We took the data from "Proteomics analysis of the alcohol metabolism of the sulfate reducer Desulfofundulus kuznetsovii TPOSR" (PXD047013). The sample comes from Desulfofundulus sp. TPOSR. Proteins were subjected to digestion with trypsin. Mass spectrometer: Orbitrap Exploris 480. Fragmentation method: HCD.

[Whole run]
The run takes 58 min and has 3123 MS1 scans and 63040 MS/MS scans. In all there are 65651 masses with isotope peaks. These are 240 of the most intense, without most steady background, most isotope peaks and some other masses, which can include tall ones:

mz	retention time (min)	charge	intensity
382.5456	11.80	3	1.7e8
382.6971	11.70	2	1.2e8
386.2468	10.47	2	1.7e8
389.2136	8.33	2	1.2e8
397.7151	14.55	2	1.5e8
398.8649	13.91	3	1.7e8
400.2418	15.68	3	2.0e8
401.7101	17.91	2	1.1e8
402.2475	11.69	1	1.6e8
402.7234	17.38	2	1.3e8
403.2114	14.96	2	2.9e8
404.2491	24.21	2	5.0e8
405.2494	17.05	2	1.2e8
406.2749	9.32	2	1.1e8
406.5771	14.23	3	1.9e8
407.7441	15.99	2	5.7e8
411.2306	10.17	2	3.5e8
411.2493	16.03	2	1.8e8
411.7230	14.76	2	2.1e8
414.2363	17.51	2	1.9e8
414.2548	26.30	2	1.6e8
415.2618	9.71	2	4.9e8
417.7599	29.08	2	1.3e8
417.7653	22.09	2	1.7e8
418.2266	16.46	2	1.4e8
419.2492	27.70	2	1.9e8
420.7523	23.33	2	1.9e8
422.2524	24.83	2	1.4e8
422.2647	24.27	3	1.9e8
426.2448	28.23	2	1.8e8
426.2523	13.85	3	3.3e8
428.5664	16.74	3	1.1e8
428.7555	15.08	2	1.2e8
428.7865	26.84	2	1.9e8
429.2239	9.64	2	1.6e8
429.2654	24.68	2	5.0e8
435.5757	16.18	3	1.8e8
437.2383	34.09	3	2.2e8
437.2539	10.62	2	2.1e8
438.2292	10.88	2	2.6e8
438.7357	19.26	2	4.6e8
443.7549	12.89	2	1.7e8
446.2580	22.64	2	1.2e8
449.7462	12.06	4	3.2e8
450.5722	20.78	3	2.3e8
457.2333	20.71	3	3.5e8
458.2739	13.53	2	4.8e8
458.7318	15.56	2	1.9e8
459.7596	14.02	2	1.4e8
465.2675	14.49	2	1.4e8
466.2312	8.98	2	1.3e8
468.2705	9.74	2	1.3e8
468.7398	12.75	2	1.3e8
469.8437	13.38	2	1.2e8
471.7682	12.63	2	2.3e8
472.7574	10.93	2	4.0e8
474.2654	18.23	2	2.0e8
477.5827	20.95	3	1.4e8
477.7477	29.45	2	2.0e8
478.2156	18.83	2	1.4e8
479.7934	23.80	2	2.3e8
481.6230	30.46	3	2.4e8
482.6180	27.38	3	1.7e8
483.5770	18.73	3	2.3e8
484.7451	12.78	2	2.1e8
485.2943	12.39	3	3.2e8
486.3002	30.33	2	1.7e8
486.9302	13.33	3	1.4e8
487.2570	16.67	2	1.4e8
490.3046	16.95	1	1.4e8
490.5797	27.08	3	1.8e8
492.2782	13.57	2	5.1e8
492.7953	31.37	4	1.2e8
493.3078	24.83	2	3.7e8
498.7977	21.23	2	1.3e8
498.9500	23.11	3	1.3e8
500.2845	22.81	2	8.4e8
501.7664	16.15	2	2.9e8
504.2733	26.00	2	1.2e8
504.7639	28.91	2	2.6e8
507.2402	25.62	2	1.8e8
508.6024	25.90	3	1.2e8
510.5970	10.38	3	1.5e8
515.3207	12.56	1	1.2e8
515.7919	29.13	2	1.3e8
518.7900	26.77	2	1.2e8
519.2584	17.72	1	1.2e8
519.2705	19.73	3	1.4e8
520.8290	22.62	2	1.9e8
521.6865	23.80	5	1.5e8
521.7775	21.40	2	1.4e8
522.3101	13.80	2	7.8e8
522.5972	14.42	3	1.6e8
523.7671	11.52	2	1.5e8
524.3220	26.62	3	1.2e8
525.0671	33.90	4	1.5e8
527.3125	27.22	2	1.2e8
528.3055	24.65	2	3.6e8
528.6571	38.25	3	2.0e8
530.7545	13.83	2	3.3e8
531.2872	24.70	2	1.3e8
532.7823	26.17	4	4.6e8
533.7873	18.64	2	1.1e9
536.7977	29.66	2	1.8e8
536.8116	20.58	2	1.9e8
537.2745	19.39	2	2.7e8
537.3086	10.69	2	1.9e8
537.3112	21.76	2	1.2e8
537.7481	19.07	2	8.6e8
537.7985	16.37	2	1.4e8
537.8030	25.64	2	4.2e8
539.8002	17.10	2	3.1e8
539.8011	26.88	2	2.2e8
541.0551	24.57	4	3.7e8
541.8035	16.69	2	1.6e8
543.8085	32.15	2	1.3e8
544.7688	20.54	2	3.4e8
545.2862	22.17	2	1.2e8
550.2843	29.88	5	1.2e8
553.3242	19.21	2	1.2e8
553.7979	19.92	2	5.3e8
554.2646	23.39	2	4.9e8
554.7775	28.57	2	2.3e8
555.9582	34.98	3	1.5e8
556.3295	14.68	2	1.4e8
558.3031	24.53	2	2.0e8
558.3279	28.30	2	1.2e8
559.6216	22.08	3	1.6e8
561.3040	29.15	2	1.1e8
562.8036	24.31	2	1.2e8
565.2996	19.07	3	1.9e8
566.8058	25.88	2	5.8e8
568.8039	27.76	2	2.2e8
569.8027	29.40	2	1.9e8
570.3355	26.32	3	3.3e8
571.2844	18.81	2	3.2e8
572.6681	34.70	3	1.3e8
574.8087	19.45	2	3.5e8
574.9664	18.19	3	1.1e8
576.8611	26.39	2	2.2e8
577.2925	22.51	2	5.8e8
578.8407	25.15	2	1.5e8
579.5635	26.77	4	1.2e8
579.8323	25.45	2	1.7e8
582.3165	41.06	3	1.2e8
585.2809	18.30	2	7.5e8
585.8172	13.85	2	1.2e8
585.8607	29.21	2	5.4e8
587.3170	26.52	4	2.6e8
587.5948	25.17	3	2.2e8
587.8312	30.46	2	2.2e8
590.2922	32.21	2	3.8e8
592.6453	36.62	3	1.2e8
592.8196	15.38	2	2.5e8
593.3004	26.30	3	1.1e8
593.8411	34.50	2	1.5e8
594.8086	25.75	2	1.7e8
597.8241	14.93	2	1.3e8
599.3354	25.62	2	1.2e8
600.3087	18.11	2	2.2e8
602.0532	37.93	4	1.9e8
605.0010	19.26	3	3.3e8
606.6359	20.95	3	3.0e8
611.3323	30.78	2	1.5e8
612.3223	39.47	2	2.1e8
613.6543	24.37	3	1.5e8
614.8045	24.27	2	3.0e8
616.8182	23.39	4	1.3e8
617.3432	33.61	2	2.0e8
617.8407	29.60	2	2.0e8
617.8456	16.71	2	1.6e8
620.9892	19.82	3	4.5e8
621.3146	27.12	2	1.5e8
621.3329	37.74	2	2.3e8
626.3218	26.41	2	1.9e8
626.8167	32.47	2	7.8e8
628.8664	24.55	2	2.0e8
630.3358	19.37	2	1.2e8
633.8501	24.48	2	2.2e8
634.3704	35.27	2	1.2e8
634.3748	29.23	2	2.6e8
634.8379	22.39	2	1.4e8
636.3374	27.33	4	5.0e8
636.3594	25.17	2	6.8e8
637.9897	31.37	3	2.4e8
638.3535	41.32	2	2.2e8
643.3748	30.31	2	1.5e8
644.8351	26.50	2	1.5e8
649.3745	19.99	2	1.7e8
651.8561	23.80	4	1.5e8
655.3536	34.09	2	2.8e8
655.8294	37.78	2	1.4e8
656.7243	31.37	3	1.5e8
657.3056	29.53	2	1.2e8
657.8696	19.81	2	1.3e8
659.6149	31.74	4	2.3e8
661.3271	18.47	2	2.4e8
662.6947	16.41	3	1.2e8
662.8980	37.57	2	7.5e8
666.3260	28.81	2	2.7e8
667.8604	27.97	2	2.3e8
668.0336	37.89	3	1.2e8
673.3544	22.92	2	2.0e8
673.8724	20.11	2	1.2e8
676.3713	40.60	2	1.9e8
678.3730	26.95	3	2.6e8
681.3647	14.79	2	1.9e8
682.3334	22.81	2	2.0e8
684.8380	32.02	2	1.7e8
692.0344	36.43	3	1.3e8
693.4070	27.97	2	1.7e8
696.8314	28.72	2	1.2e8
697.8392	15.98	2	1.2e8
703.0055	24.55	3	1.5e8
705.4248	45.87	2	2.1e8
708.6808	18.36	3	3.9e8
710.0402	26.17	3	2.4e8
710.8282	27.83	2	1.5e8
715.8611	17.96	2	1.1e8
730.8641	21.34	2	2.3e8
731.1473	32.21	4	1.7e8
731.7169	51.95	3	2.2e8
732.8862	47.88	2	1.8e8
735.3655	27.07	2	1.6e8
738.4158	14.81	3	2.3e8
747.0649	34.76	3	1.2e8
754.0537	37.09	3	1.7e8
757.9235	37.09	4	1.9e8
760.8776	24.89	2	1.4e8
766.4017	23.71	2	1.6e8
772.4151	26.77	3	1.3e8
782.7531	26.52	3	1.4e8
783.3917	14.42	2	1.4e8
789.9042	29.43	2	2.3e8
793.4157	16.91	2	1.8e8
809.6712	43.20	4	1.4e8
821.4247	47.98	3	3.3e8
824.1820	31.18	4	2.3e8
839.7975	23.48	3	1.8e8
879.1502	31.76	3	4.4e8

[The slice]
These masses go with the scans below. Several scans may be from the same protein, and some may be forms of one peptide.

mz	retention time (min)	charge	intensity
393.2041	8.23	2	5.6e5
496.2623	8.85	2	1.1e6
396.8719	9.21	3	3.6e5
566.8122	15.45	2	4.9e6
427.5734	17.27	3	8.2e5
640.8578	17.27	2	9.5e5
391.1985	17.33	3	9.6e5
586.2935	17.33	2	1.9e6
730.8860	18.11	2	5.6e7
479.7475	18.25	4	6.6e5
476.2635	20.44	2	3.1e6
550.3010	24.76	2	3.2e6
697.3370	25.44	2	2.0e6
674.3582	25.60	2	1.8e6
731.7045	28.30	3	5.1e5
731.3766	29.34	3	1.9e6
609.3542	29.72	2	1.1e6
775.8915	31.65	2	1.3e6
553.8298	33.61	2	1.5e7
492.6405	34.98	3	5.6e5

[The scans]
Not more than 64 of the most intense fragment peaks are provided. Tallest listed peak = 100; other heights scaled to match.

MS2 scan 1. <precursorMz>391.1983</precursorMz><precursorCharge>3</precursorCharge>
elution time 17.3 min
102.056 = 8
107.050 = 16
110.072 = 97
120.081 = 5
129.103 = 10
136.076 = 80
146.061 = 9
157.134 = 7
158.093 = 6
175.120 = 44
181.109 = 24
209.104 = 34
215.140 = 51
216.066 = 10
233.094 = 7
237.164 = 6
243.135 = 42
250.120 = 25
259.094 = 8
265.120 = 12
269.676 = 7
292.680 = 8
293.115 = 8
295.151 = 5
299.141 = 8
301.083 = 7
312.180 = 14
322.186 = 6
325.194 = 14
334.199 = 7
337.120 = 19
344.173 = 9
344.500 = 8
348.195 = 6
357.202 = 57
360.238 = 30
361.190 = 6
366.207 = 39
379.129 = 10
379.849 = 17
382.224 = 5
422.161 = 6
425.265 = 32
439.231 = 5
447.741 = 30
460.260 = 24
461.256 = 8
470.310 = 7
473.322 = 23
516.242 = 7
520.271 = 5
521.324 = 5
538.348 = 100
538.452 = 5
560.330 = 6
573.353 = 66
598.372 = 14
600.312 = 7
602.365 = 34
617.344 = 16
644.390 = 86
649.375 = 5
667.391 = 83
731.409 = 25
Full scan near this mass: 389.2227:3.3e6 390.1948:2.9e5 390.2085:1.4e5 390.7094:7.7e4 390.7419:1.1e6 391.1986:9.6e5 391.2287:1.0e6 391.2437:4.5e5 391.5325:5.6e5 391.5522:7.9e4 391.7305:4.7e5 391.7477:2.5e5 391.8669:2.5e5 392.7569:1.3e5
Proposed peptide: NYYEEIGKR
Estimated confidence: 0.99
Alternative assignments: nothing close
Annotated peaks:
102.056 immonium E
136.076 immonium Y
158.093 y1-NH3
175.120 y1
237.164 y4²⁺
250.120 a2
292.680 y5-H2O²⁺
357.202 y6-H2O²⁺
360.238 y3
366.207 y6²⁺
422.161 internal-YEE
439.231 y7-NH3²⁺
447.741 y7²⁺
473.322 y4
520.271 y8-H2O²⁺
602.365 y5
731.409 y6

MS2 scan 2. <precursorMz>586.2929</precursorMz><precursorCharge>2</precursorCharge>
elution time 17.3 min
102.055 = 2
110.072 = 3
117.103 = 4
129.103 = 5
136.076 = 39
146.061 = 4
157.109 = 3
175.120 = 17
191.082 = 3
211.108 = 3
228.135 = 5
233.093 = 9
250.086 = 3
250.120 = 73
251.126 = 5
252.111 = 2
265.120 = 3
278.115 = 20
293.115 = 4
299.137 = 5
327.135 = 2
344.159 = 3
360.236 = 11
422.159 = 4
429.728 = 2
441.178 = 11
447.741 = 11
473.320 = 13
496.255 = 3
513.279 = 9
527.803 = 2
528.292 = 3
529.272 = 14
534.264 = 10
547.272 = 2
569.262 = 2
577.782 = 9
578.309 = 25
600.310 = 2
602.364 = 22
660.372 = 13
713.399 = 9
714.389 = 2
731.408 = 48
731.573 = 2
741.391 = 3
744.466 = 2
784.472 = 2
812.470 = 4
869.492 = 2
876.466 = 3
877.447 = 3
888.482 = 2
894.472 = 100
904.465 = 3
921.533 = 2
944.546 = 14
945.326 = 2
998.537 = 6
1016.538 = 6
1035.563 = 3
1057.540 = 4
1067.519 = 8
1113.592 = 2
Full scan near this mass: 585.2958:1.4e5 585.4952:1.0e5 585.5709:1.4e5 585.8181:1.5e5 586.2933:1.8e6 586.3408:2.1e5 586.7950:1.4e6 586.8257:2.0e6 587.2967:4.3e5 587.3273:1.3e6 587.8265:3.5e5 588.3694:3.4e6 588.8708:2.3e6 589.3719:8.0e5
Same neutral mass as scan 1, in a different charge state and at about the same time. Recurring here: scan 1's y1, y3, y4, y5, y6 and y7²⁺.
Proposed peptide: NYYEEIGKR
Estimated confidence: 0.99
Alternative assignments: nothing close
Annotated peaks:
102.055 immonium E
136.076 immonium Y
157.109 y1-H2O
175.120 y1
250.120 a2
265.120 internal-YE-CO
278.115 b2
293.115 internal-YE
327.135 internal-YY
360.236 y3
422.159 internal-YEE
441.178 b3
447.741 y7²⁺
473.320 y4
529.272 y8²⁺
577.782 p-NH3²⁺
602.364 y5
713.399 y6-H2O
714.389 y6-NH3
731.408 y6
876.466 y7-H2O
877.447 y7-NH3
894.472 y7
1057.540 y8

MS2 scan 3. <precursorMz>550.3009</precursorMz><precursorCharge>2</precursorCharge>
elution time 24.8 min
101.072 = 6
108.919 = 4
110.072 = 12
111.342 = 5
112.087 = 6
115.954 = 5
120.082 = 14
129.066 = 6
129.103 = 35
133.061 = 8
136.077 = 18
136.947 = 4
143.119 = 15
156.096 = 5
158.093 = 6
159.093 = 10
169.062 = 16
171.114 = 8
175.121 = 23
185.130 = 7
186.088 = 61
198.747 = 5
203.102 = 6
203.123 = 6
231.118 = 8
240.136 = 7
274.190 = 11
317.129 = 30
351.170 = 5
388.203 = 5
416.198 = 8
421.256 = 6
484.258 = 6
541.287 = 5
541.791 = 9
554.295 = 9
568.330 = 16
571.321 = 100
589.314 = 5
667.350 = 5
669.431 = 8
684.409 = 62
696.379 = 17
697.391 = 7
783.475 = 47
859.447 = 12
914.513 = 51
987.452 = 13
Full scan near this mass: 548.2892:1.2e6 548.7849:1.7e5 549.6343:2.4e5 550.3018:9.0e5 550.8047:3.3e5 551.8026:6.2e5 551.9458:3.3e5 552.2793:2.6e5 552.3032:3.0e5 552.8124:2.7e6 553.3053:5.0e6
Proposed peptide: GQMVLPAEVR
Estimated confidence: 0.99
Alternative assignments: nothing close
Annotated peaks:
101.072 immonium Q
112.087 immonium R-NH3
158.093 a2
169.062 b2-NH3
175.121 y1
186.088 b2
203.123 internal-MV-CO
231.118 internal-MV
274.190 y2
317.129 b3
388.203 a4
416.198 b4
541.791 p-NH3²⁺
554.295 y5-NH3
571.321 y5
684.409 y6
783.475 y7
914.513 y8

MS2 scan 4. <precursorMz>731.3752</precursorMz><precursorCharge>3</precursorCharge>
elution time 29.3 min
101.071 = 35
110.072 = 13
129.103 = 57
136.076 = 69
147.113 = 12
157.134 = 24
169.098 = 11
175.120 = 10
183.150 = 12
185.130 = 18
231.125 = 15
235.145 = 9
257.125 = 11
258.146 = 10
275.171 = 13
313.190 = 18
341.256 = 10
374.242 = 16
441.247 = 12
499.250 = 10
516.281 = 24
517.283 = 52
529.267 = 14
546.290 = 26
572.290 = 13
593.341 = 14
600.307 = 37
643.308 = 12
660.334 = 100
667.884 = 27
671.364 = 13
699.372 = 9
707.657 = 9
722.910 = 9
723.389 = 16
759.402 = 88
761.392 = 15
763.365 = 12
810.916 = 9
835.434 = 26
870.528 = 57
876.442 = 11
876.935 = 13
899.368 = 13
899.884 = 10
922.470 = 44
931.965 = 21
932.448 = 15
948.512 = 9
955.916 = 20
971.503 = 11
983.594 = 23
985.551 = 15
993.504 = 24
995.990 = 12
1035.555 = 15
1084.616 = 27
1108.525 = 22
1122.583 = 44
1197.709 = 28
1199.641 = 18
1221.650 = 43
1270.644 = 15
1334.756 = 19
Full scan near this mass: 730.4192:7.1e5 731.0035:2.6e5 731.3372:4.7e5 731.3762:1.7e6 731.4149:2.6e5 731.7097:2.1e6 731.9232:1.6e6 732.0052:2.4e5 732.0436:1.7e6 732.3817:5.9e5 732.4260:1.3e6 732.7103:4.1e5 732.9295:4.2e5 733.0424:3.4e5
Proposed peptide: LAQQMVKDGLDAYVNGDVQK
Estimated confidence: 0.99
Alternative assignments: nothing close
Annotated peaks:
101.071 immonium Q
129.103 y1-H2O
136.076 immonium Y
147.113 y1
157.134 a2
185.130 b2
257.125 internal-QQ
258.146 y2-NH3
275.171 y2
313.190 b3
374.242 y3
441.247 b4
529.267 y5-NH3
546.290 y5
572.290 b5
600.307 b11²⁺
643.308 y6-NH3
660.334 y6
671.364 b6
759.402 y7
761.392 y14²⁺
810.916 y15²⁺
876.442 y16²⁺
922.470 y8
931.965 y17-NH3²⁺
971.503 b9
993.504 y9
995.990 y18-NH3²⁺
1108.525 y10
1270.644 b12
Looks chimeric with: KHLVDPFPLLQR [z=2] - y1 175.120, b5 593.341, y7 870.528, y8 985.551, y9 1084.616, y10 1197.709, y11 1334.756

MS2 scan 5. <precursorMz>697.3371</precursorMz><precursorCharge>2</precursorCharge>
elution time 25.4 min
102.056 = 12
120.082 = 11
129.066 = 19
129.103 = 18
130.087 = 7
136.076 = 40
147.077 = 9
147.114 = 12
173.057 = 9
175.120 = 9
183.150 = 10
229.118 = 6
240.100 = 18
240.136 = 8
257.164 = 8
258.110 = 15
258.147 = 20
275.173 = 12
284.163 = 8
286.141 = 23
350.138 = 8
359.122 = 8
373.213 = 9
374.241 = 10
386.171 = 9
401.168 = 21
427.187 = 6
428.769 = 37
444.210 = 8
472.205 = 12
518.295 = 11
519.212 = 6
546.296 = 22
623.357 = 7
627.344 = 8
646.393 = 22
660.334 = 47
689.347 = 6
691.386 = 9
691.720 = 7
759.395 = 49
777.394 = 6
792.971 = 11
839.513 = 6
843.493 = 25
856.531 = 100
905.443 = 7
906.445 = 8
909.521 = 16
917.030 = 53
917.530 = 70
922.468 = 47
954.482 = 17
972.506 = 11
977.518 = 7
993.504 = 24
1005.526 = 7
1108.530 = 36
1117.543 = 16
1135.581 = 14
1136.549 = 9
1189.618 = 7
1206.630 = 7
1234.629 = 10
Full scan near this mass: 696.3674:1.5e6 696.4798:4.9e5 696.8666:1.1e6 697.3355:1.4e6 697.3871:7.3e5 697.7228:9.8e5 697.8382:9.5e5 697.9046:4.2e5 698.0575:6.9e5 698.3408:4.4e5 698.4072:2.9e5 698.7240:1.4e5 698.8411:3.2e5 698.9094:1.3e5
Compared with scan 4, the neutral mass is about 798.44 Da lighter. The peaks in common include scan 4's y2, y3, y5, y6, y7, y8, y9 and y10. Shifted by that mass: scan 4's b9 to 173.057 (b2 here), b12 to 472.205 (b5 here).
Proposed peptide: DGLDAYVNGDVQK
Estimated confidence: 0.99
Alternative assignments: nothing close
Annotated peaks:
129.103 y1-H2O
130.087 y1-NH3
136.076 immonium Y
147.114 y1
173.057 b2
257.164 y2-H2O
258.147 a3
275.173 y2
286.141 b3
350.138 internal-DAY
374.241 y3
386.171 internal-VNGD
401.168 b4
444.210 a5
472.205 b5
546.296 y5
660.334 y6
759.395 y7
905.443 y8-NH3
906.445 y8-NH3 M+1
922.468 y8
993.504 y9
1108.530 y10

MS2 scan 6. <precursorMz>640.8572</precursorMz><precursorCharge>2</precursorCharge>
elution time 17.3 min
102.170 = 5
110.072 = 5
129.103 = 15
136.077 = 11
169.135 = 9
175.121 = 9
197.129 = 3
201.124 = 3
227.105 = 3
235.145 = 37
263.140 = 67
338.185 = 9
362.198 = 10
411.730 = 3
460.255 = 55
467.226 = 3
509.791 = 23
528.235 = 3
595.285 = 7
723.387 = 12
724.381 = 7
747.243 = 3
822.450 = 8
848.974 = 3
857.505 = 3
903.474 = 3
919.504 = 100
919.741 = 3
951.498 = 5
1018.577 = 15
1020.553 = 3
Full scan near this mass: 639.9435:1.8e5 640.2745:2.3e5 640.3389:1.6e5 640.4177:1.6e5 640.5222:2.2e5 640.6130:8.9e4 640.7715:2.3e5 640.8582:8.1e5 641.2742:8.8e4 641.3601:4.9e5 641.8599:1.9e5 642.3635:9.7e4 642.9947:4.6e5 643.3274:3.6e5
Proposed peptide: YVVPVKQEYR
Estimated confidence: 0.99
Alternative assignments: nothing close
Annotated peaks:
136.077 immonium Y
169.135 internal-VP-CO
175.121 y1
197.129 internal-VP
235.145 a2
263.140 b2
338.185 y2
362.198 y5²⁺
411.730 y6²⁺
460.255 y7²⁺
467.226 y3
509.791 y8²⁺
595.285 y4
723.387 y5
822.450 y6
919.504 y7
1018.577 y8

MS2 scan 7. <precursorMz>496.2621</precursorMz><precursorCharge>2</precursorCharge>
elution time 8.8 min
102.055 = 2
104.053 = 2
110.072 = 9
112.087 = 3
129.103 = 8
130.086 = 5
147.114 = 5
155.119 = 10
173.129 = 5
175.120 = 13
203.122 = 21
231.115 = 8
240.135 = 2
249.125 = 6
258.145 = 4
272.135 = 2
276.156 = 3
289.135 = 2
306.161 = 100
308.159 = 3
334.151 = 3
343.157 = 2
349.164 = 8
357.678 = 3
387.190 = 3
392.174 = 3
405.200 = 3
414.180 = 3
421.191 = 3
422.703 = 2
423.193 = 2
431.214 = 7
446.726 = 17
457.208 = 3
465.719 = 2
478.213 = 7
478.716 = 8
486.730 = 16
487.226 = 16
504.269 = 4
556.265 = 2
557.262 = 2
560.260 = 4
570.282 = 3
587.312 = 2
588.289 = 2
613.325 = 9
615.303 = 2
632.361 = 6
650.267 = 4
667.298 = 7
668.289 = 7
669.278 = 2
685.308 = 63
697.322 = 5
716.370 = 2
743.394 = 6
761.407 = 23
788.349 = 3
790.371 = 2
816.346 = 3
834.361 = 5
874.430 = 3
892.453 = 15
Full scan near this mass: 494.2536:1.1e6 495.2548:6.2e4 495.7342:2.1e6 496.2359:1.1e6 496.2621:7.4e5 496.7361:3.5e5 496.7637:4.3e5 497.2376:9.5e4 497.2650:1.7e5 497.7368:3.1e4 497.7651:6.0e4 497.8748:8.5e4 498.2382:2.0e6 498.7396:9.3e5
Proposed peptide: VMEKVEEK
Estimated confidence: 0.99
Alternative assignments: nothing close
Annotated peaks:
102.055 immonium E
104.053 immonium M
129.103 y1-H2O
130.086 y1-NH3
147.114 y1
203.122 a2
231.115 b2
258.145 y2-H2O
276.156 y2
387.190 y3-H2O
405.200 y3
446.726 y7²⁺
504.269 y4
587.312 b5
632.361 y5
716.370 b6
743.394 y6-H2O
761.407 y6
874.430 y7-H2O
892.453 y7
Looks chimeric with: EFHRDMR [z=2] - y1 175.120, y2 306.161, b3 414.180, y3 421.191, b4 570.282, b5 685.308, b6 816.346

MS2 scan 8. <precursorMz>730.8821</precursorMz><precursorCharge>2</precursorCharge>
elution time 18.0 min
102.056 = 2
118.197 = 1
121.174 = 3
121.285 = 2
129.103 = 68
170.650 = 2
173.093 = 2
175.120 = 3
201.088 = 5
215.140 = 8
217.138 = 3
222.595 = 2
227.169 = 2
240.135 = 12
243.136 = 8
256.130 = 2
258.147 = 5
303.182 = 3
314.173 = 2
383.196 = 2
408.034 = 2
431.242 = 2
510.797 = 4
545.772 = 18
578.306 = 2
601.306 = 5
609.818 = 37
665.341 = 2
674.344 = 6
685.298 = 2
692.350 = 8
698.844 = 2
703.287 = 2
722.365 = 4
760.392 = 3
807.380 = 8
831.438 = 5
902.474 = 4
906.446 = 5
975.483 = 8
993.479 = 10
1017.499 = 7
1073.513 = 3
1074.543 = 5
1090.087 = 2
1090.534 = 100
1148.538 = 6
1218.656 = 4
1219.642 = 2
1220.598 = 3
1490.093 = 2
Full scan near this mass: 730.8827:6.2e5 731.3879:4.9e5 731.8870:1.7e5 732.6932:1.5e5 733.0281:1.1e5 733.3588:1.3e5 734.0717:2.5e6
Proposed peptide: IEKPSVDNFQAGR
Estimated confidence: 0.99
Alternative assignments: nothing close
Annotated peaks:
102.056 immonium E
175.120 y1
215.140 a2
240.135 internal-EK-H2O
243.136 b2
258.147 internal-EK
303.182 y3
431.242 y4
545.772 y10²⁺
578.306 y5
601.306 y11-NH3²⁺
609.818 y11²⁺
665.341 y12-H2O²⁺
674.344 y12²⁺
692.350 y6
722.365 p-NH3²⁺
807.380 y7
906.446 y8
975.483 y9-H2O
993.479 y9
1073.513 y10-NH3
1090.534 y10

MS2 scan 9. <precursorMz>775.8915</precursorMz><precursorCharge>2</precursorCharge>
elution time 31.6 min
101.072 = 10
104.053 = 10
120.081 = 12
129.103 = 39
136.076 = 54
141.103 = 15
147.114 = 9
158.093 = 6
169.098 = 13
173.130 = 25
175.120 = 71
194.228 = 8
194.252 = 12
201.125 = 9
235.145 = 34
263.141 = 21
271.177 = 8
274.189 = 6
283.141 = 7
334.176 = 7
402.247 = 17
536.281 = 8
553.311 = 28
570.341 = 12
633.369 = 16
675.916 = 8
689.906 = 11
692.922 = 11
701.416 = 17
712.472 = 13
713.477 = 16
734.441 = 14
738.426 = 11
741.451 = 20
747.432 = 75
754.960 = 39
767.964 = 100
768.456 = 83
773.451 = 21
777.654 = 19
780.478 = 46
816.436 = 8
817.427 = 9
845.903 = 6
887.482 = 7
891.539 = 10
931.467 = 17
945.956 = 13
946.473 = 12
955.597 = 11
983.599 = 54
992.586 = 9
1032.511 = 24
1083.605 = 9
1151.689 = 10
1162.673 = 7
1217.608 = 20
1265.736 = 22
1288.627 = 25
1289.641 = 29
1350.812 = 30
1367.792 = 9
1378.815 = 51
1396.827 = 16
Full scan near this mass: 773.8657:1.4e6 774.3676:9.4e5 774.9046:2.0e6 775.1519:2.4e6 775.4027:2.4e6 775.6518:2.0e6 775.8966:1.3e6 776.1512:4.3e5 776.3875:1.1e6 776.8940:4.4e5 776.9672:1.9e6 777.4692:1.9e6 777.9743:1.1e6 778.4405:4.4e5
Proposed peptide: VYAGQTDDWLQVR
Estimated confidence: 0.99
Alternative assignments: nothing close
Annotated peaks:
101.072 immonium Q
136.076 immonium Y
158.093 y1-NH3
175.120 y1
235.145 a2
263.141 b2
274.189 y2
334.176 b3
402.247 y3
701.416 y5
816.436 y6
931.467 y7
1032.511 y8
1217.608 y10
1288.627 y11
1289.641 y11 M+1

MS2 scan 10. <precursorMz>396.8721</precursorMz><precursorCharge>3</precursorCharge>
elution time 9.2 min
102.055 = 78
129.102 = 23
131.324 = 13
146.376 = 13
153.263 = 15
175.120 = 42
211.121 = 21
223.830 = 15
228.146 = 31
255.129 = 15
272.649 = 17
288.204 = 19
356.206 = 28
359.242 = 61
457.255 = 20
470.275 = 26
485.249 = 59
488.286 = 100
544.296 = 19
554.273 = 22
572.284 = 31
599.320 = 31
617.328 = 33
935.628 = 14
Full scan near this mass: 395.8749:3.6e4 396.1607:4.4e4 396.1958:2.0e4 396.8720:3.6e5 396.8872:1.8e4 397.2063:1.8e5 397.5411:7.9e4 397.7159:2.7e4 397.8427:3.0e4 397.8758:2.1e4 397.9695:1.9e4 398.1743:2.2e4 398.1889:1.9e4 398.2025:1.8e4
Proposed peptide: ARQESEEAIR
Estimated confidence: 0.99
Alternative assignments: nothing close
Annotated peaks:
102.055 immonium E
175.120 y1
211.121 b2-NH3
228.146 b2
288.204 y2
356.206 b3
359.242 y3
457.255 a4
470.275 y4-H2O
485.249 b4
488.286 y4
554.273 b5-H2O
572.284 b5
599.320 y5-H2O
617.328 y5

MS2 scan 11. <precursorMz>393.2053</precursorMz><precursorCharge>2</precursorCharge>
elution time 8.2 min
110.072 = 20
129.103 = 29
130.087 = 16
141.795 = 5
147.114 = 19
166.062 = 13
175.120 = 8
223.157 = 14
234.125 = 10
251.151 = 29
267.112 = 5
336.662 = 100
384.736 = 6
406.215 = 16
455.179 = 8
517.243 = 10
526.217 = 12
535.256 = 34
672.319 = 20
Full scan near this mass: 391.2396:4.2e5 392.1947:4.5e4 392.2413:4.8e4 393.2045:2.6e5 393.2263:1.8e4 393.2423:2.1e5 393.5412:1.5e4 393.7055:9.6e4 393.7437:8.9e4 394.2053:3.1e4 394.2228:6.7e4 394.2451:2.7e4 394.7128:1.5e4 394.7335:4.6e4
Proposed peptide: LHEMGAK
Estimated confidence: 0.95
Alternative assignments: nothing close
Annotated peaks:
110.072 immonium H
129.103 y1-H2O
130.087 y1-NH3
147.114 y1
223.157 a2
251.151 b2
267.112 internal-HE
336.662 y6²⁺
406.215 y4
517.243 y5-H2O
535.256 y5
672.319 y6

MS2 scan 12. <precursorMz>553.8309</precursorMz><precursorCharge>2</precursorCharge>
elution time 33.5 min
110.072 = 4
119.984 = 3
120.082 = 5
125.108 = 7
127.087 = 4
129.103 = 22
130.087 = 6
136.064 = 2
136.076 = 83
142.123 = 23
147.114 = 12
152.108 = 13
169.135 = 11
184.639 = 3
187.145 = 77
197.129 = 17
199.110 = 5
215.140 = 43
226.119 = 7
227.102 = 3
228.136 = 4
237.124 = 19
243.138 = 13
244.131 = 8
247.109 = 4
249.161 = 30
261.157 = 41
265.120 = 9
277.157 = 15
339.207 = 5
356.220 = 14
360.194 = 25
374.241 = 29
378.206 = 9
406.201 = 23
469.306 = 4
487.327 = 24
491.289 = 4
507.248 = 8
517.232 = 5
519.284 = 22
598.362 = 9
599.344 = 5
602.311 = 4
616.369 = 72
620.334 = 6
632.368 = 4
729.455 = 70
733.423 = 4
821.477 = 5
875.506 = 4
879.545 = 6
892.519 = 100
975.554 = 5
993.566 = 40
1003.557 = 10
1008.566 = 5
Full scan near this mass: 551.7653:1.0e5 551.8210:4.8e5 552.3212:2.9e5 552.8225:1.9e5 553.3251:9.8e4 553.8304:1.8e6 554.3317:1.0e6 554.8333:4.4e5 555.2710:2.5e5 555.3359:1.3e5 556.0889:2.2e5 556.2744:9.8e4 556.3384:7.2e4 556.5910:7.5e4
Proposed peptide: LTYIELLNK
Estimated confidence: 0.99
Alternative assignments: nothing close
Annotated peaks:
129.103 y1-H2O
130.087 y1-NH3
136.076 immonium Y
147.114 y1
187.145 a2
197.129 b2-H2O
215.140 b2
228.136 internal-LN
237.124 internal-TY-CO
244.131 y2-NH3
247.109 internal-TY-H2O
249.161 internal-YI-CO
261.157 y2
265.120 internal-TY
277.157 internal-YI
356.220 internal-IEL
360.194 b3-H2O
374.241 y3
378.206 b3
406.201 internal-YIE
469.306 internal-IELL
487.327 y4
491.289 b4
507.248 internal-TYIE
519.284 internal-YIEL
598.362 y5-H2O
599.344 y5-NH3
616.369 y5
620.334 b5
729.455 y6
733.423 b6
892.519 y7
975.554 y8-H2O
993.566 y8

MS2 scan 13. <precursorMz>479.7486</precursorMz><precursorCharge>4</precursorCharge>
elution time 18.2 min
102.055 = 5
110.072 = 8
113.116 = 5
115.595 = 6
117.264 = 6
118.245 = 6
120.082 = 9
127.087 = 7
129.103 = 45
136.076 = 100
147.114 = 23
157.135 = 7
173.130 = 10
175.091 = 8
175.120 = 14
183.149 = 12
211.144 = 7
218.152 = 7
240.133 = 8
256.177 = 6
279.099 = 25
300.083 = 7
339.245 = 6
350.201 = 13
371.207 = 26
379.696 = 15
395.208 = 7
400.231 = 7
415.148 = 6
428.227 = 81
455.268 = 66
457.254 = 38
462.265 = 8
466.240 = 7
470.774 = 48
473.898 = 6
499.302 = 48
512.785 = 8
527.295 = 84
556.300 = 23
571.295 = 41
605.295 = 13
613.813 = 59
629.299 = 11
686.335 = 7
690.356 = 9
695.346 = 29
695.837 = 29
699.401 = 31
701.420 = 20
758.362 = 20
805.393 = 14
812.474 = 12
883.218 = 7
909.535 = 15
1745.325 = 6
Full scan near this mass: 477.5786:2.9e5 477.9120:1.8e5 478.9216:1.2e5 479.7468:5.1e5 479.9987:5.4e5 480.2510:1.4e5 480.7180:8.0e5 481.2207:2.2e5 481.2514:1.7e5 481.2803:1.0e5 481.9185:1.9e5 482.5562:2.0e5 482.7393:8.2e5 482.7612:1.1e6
Proposed peptide: RVN[+0.9840]GVYDSDPLKNPNAR
Estimated confidence: 0.98
Alternative assignments: nothing close
Annotated peaks:
120.082 b2-NH3²⁺
136.076 immonium Y
175.120 y1
183.149 internal-PL-CO
211.144 internal-PL
256.177 b2
279.099 internal-YD
350.201 y6²⁺
371.207 b3
400.231 a4
415.148 internal-DSDP
428.227 b4
455.268 y8²⁺
457.254 y4
499.302 a5
512.785 y9²⁺
527.295 b5
556.300 y10²⁺
571.295 y5
605.295 y11-NH3²⁺
613.813 y11²⁺
686.335 y12-H2O²⁺
690.356 b6
695.346 y12²⁺
699.401 y6
805.393 b7
812.474 y7
909.535 y8

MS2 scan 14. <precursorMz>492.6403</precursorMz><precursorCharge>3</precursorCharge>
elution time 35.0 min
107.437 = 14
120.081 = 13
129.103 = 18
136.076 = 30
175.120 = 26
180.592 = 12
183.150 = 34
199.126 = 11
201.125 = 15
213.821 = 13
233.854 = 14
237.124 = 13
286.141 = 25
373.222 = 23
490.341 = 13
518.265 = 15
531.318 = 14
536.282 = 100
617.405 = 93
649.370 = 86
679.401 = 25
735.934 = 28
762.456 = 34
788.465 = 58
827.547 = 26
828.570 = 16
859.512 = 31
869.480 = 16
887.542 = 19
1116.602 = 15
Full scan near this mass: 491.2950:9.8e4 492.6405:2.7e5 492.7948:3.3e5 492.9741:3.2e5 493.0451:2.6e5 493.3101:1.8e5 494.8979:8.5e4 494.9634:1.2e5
Proposed peptide: KIYLVPLIYTPR
Estimated confidence: 0.99
Alternative assignments: nothing close
Annotated peaks:
136.076 immonium Y
175.120 y1
373.222 y3
536.282 y4
617.405 b5
649.370 y5
762.456 y6
827.547 b7
859.512 y7

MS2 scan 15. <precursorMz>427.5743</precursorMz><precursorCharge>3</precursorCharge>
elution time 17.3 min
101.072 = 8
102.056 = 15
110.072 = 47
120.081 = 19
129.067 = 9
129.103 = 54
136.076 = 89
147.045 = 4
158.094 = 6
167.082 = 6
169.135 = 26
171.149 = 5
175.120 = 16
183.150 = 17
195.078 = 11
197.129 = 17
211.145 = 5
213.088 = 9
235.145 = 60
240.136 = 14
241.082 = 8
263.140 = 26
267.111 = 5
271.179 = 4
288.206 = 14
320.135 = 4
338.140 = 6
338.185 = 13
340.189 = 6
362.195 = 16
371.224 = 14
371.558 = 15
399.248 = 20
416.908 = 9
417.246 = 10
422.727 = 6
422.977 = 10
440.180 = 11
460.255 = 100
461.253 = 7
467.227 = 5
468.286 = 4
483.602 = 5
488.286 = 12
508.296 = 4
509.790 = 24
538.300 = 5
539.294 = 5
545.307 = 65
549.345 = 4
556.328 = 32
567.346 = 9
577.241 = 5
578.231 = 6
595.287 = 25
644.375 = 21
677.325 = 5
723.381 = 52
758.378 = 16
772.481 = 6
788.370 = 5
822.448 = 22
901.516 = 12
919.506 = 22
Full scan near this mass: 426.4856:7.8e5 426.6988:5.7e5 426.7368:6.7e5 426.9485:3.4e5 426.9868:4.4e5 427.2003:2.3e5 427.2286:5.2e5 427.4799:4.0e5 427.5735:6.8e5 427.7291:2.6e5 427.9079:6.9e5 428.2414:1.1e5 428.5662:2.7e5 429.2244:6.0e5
Same neutral mass as scan 6, in a different charge state and at about the same time. Shared peaks include that scan's y3, y4, y5, y5²⁺, y6, y7, y7²⁺ and y8²⁺.
Proposed peptide: YVVPVKQEYR
Estimated confidence: 0.99
Alternative assignments: nothing close
Annotated peaks:
101.072 immonium Q
102.056 immonium E
136.076 immonium Y
158.094 y1-NH3
169.135 internal-VP-CO
175.120 y1
197.129 internal-VP
235.145 a2
263.140 b2
338.185 y2
362.195 y5²⁺
460.255 y7²⁺
467.227 y3
509.790 y8²⁺
595.287 y4
723.381 y5
822.448 y6
919.506 y7

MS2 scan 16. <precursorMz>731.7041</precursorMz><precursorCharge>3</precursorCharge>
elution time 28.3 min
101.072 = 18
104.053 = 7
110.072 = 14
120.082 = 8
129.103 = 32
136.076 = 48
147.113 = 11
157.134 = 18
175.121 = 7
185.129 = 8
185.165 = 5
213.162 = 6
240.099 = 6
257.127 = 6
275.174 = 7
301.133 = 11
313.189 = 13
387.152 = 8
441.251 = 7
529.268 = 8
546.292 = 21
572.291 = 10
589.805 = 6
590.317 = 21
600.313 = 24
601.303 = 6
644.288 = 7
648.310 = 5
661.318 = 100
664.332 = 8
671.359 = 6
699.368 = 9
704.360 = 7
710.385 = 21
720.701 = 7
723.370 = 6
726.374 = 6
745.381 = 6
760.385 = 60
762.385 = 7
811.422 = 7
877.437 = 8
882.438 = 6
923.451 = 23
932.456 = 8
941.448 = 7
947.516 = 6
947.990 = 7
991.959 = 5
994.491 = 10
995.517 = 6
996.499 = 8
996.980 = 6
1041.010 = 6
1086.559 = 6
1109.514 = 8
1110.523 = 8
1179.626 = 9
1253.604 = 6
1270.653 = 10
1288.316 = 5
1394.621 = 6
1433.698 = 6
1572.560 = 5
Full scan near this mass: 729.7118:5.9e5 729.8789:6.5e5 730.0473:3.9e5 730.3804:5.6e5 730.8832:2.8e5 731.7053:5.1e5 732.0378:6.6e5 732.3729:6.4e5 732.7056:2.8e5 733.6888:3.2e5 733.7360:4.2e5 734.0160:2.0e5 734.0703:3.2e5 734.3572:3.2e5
Relative to scan 4, this peptide measures about 0.99 Da heavier. Shared peaks include that scan's b4, b5, b6, b11²⁺, b12, y1, y2 and y5. Shifted by that mass: scan 4's y6 to 661.318, y7 to 760.385, y8 to 923.451, y9 to 994.491, y10 to 1109.514.
Proposed peptide: LAQQMVKDGLDAYVN[+0.9840]GDVQK
Estimated confidence: 0.98
Alternative assignments: nothing close
Annotated peaks:
101.072 immonium Q
104.053 immonium M
129.103 y1-H2O
136.076 immonium Y
147.113 y1
157.134 a2
185.129 b2
257.127 internal-QQ
275.174 y2
313.189 b3
387.152 internal-VN[+0.9840]GD
441.251 b4
529.268 y5-NH3
546.292 y5
572.291 b5
600.313 b11²⁺
644.288 y6-NH3
661.318 y6
671.359 b6
760.385 y7
811.422 y15²⁺
923.451 y8
932.456 y17-NH3²⁺
994.491 y9
1109.514 y10
1110.523 y10 M+1
1270.653 b12
1433.698 b13

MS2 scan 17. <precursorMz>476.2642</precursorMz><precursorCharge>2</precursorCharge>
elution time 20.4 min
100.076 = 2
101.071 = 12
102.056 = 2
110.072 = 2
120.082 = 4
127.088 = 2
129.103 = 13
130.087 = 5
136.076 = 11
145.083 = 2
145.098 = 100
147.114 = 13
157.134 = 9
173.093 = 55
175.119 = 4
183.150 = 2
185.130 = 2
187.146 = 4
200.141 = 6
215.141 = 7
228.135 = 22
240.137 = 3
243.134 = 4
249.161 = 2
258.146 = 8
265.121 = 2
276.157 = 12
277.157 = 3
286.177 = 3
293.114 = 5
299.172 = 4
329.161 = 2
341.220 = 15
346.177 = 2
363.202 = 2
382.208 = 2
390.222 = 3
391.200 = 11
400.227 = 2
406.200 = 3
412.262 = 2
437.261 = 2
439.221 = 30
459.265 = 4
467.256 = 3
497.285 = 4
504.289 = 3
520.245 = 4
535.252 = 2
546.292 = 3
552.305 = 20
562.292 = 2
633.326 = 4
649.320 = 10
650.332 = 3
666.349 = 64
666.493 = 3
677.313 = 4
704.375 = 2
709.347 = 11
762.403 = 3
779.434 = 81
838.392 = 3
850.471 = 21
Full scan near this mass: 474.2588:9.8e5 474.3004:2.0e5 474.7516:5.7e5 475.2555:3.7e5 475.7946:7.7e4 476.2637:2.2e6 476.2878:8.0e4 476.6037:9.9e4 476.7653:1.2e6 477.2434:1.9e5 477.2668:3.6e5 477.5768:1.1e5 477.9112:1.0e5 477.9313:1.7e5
Proposed peptide: TAINLYEK
Estimated confidence: 0.99
Alternative assignments: nothing close
Annotated peaks:
102.056 immonium E
129.103 y1-H2O
130.087 y1-NH3
136.076 immonium Y
145.098 a2
147.114 y1
157.134 internal-AI-CO
173.093 b2
185.130 internal-AI
200.141 internal-IN-CO
228.135 internal-IN
249.161 internal-LY-CO
258.146 y2-H2O
265.121 internal-YE-CO
276.157 y2
277.157 internal-LY
286.177 b3
293.114 internal-YE
299.172 internal-AIN
341.220 internal-INL
382.208 b4-H2O
390.222 y6²⁺
391.200 internal-NLY
406.200 internal-LYE
439.221 y3
467.256 p-H2O²⁺
520.245 internal-NLYE
552.305 y4
649.320 y5-NH3
666.349 y5
762.403 y6-NH3
779.434 y6
850.471 y7

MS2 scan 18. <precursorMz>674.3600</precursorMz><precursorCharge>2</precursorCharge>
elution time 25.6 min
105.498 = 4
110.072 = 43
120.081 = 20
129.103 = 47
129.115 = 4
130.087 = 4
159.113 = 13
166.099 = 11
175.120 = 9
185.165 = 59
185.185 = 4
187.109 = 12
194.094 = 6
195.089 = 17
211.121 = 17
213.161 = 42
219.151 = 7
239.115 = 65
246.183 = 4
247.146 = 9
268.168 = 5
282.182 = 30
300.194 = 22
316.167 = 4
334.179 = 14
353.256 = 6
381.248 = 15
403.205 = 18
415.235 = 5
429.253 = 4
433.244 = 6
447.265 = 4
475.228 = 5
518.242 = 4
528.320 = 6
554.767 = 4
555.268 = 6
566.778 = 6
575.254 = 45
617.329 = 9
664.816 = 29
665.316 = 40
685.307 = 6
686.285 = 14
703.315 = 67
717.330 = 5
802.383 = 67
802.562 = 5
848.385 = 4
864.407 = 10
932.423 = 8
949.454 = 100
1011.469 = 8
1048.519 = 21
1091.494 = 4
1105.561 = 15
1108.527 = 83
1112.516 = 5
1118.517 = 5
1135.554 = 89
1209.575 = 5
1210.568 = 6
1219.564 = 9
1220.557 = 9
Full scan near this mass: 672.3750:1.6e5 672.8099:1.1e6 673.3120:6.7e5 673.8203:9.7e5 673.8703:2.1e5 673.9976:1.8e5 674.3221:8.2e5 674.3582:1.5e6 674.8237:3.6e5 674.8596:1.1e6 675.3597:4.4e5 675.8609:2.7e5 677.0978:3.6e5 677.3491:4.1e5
Proposed peptide: LVSVFVQGDNNR
Estimated confidence: 0.99
Alternative assignments: nothing close
Annotated peaks:
120.081 immonium F
129.115 immonium R
159.113 internal-VS-CO
175.120 y1
185.165 a2
187.109 internal-VS
213.161 b2
219.151 internal-VF-CO
247.146 internal-VF
282.182 b3-H2O
300.194 b3
316.167 internal-SVF-H2O
334.179 internal-SVF
381.248 b4-H2O
403.205 y3
433.244 internal-VSVF
475.228 y8²⁺
518.242 y4
528.320 b5-H2O
575.254 y5
685.307 y6-H2O
686.285 y6-NH3
703.315 y6
802.383 y7
932.423 y8-NH3
949.454 y8
1048.519 y9
1118.517 y10-NH3
1135.554 y10

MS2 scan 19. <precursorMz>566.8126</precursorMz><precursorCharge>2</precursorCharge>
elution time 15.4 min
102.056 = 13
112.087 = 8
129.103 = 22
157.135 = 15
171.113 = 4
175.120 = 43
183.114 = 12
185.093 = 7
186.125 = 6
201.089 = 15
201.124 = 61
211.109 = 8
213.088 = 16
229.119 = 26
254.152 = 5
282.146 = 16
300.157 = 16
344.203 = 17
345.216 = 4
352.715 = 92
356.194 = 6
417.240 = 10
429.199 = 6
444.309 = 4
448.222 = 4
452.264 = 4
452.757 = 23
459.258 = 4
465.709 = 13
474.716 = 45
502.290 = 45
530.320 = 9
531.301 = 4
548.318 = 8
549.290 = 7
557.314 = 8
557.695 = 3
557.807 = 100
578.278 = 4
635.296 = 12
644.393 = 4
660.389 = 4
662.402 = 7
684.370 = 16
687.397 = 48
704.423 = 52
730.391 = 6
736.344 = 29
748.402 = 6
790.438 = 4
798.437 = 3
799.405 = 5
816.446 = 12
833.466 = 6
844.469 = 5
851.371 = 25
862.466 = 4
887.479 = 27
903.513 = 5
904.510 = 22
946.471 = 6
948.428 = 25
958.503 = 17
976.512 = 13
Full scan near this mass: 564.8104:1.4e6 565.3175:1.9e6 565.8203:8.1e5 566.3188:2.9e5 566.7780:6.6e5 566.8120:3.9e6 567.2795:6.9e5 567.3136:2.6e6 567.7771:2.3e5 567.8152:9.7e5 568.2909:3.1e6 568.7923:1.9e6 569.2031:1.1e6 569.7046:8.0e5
Proposed peptide: EVAEPYIRR
Estimated confidence: 0.99
Alternative assignments: nothing close
Annotated peaks:
102.056 a1
112.087 immonium R-NH3
171.113 internal-VA
175.120 y1
201.089 internal-AE
201.124 a2
211.109 b2-H2O
229.119 b2
282.146 b3-H2O
300.157 b3
344.203 y5-NH3²⁺
352.715 y5²⁺
417.240 y6²⁺
429.199 b4
444.309 y3
452.757 y7²⁺
502.290 y8²⁺
557.807 p-H2O²⁺
687.397 y5-NH3
704.423 y5
816.446 y6-NH3
833.466 y6
887.479 y7-NH3
904.510 y7
958.503 b8

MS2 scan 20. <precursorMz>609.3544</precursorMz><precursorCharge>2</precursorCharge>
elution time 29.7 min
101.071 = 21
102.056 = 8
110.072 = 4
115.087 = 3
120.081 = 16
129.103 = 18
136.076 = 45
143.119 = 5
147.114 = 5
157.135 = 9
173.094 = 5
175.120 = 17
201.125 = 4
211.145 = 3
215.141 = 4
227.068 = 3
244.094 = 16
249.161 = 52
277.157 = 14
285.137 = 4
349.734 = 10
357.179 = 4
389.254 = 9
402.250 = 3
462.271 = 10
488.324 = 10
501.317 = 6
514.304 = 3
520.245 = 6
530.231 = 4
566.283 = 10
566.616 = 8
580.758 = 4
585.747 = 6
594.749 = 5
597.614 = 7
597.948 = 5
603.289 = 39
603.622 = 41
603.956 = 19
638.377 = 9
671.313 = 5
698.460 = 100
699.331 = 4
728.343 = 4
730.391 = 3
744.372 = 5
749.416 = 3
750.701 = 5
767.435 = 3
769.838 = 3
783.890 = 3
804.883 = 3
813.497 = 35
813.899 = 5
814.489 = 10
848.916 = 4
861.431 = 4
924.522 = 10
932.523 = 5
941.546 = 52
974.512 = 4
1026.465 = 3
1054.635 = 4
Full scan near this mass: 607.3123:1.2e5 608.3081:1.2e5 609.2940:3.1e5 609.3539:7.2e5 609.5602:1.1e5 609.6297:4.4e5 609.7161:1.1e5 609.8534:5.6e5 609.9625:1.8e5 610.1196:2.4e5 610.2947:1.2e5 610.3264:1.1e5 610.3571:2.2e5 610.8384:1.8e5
Proposed peptide: YLQDPIVTIR
Estimated confidence: 0.99
Alternative assignments: nothing close
Annotated peaks:
101.071 immonium Q
136.076 immonium Y
175.120 y1
201.125 internal-VT
211.145 internal-PI
215.141 internal-TI
244.094 internal-QD
249.161 a2
277.157 b2
349.734 y6²⁺
357.179 internal-LQD
389.254 y3
462.271 y8-H2O²⁺
488.324 y4
520.245 b4
698.460 y6
813.497 y7
924.522 y8-NH3
941.546 y8
1054.635 y9

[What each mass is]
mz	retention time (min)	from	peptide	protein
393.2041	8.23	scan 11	LHEMGAK	mutS2
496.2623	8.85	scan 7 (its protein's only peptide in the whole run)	VMEKVEEK	Uncharacterized protein (A0A1M6BB56) (rests on one peptide)
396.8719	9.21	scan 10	ARQESEEAIR	mutS2
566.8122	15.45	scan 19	EVAEPYIRR	pyrH
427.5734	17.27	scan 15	YVVPVKQEYR	mutS2
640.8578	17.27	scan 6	YVVPVKQEYR	mutS2
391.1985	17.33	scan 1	NYYEEIGKR	Repressor LexA (A0A1M6KEX5)
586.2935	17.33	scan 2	NYYEEIGKR	Repressor LexA (A0A1M6KEX5)
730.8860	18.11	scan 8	IEKPSVDNFQAGR	Uncharacterized protein (A0A1M6LX63)
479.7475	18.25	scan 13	RVN[+0.9840]GVYDSDPLKNPNAR	pyrH
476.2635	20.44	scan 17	TAINLYEK	Repressor LexA (A0A1M6KEX5)
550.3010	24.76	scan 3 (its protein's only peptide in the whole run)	GQMVLPAEVR	Looped-hinge helix DNA binding domain-containing protein, AbrB family (A0A1M6MVY3) (rests on one peptide)
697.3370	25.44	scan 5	DGLDAYVNGDVQK	Phosphate-specific transport system accessory protein PhoU (A0A1M6CFH1)
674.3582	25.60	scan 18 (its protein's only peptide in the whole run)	LVSVFVQGDNNR	Endonuclease, Uma2 family (Restriction endonuclease fold) (A0A1M6CNV7) (rests on one peptide)
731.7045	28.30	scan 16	LAQQMVKDGLDAYVN[+0.9840]GDVQK	Phosphate-specific transport system accessory protein PhoU (A0A1M6CFH1)
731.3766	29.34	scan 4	LAQQMVKDGLDAYVNGDVQK	Phosphate-specific transport system accessory protein PhoU (A0A1M6CFH1)
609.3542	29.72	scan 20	YLQDPIVTIR	mutS2
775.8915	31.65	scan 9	VYAGQTDDWLQVR	Repressor LexA (A0A1M6KEX5)
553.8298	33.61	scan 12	LTYIELLNK	pyrH
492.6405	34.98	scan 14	KIYLVPLIYTPR	Uncharacterized protein (A0A1M6LX63)

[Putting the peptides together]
- Scans 1, 2, 9 and 17: 3 peptides of Repressor LexA (SAMN02745219_02861, A0A1M6KEX5, Desulfofundulus thermosubterraneus). These scans cover residues 3-11, 35-42 and 220-232 of its 270 residues.
- Scans 4, 5 and 16: 2 peptides of Phosphate-specific transport system accessory protein PhoU (SAMN02745219_00663, A0A1M6CFH1, Desulfofundulus thermosubterraneus). These scans cover residues 128-147 of its 219 residues.
- Scans 6, 10, 11, 15 and 20: 4 peptides of Endonuclease MutS2 (mutS2, A0A1M6F579, Desulfofundulus thermosubterraneus). These scans cover residues 239-248, 252-261, 491-497 and 637-646 of its 843 residues.
- Scans 8 and 14: 2 peptides of Uncharacterized protein (SAMN02745219_03264, A0A1M6LX63, Desulfofundulus thermosubterraneus). These scans cover residues 8-32 of its 204 residues.
- Scans 12, 13 and 19: 3 peptides of Uridylate kinase (pyrH, A0A1M6B361, Desulfofundulus thermosubterraneus). These scans cover residues 110-118, 164-180 and 185-193 of its 243 residues.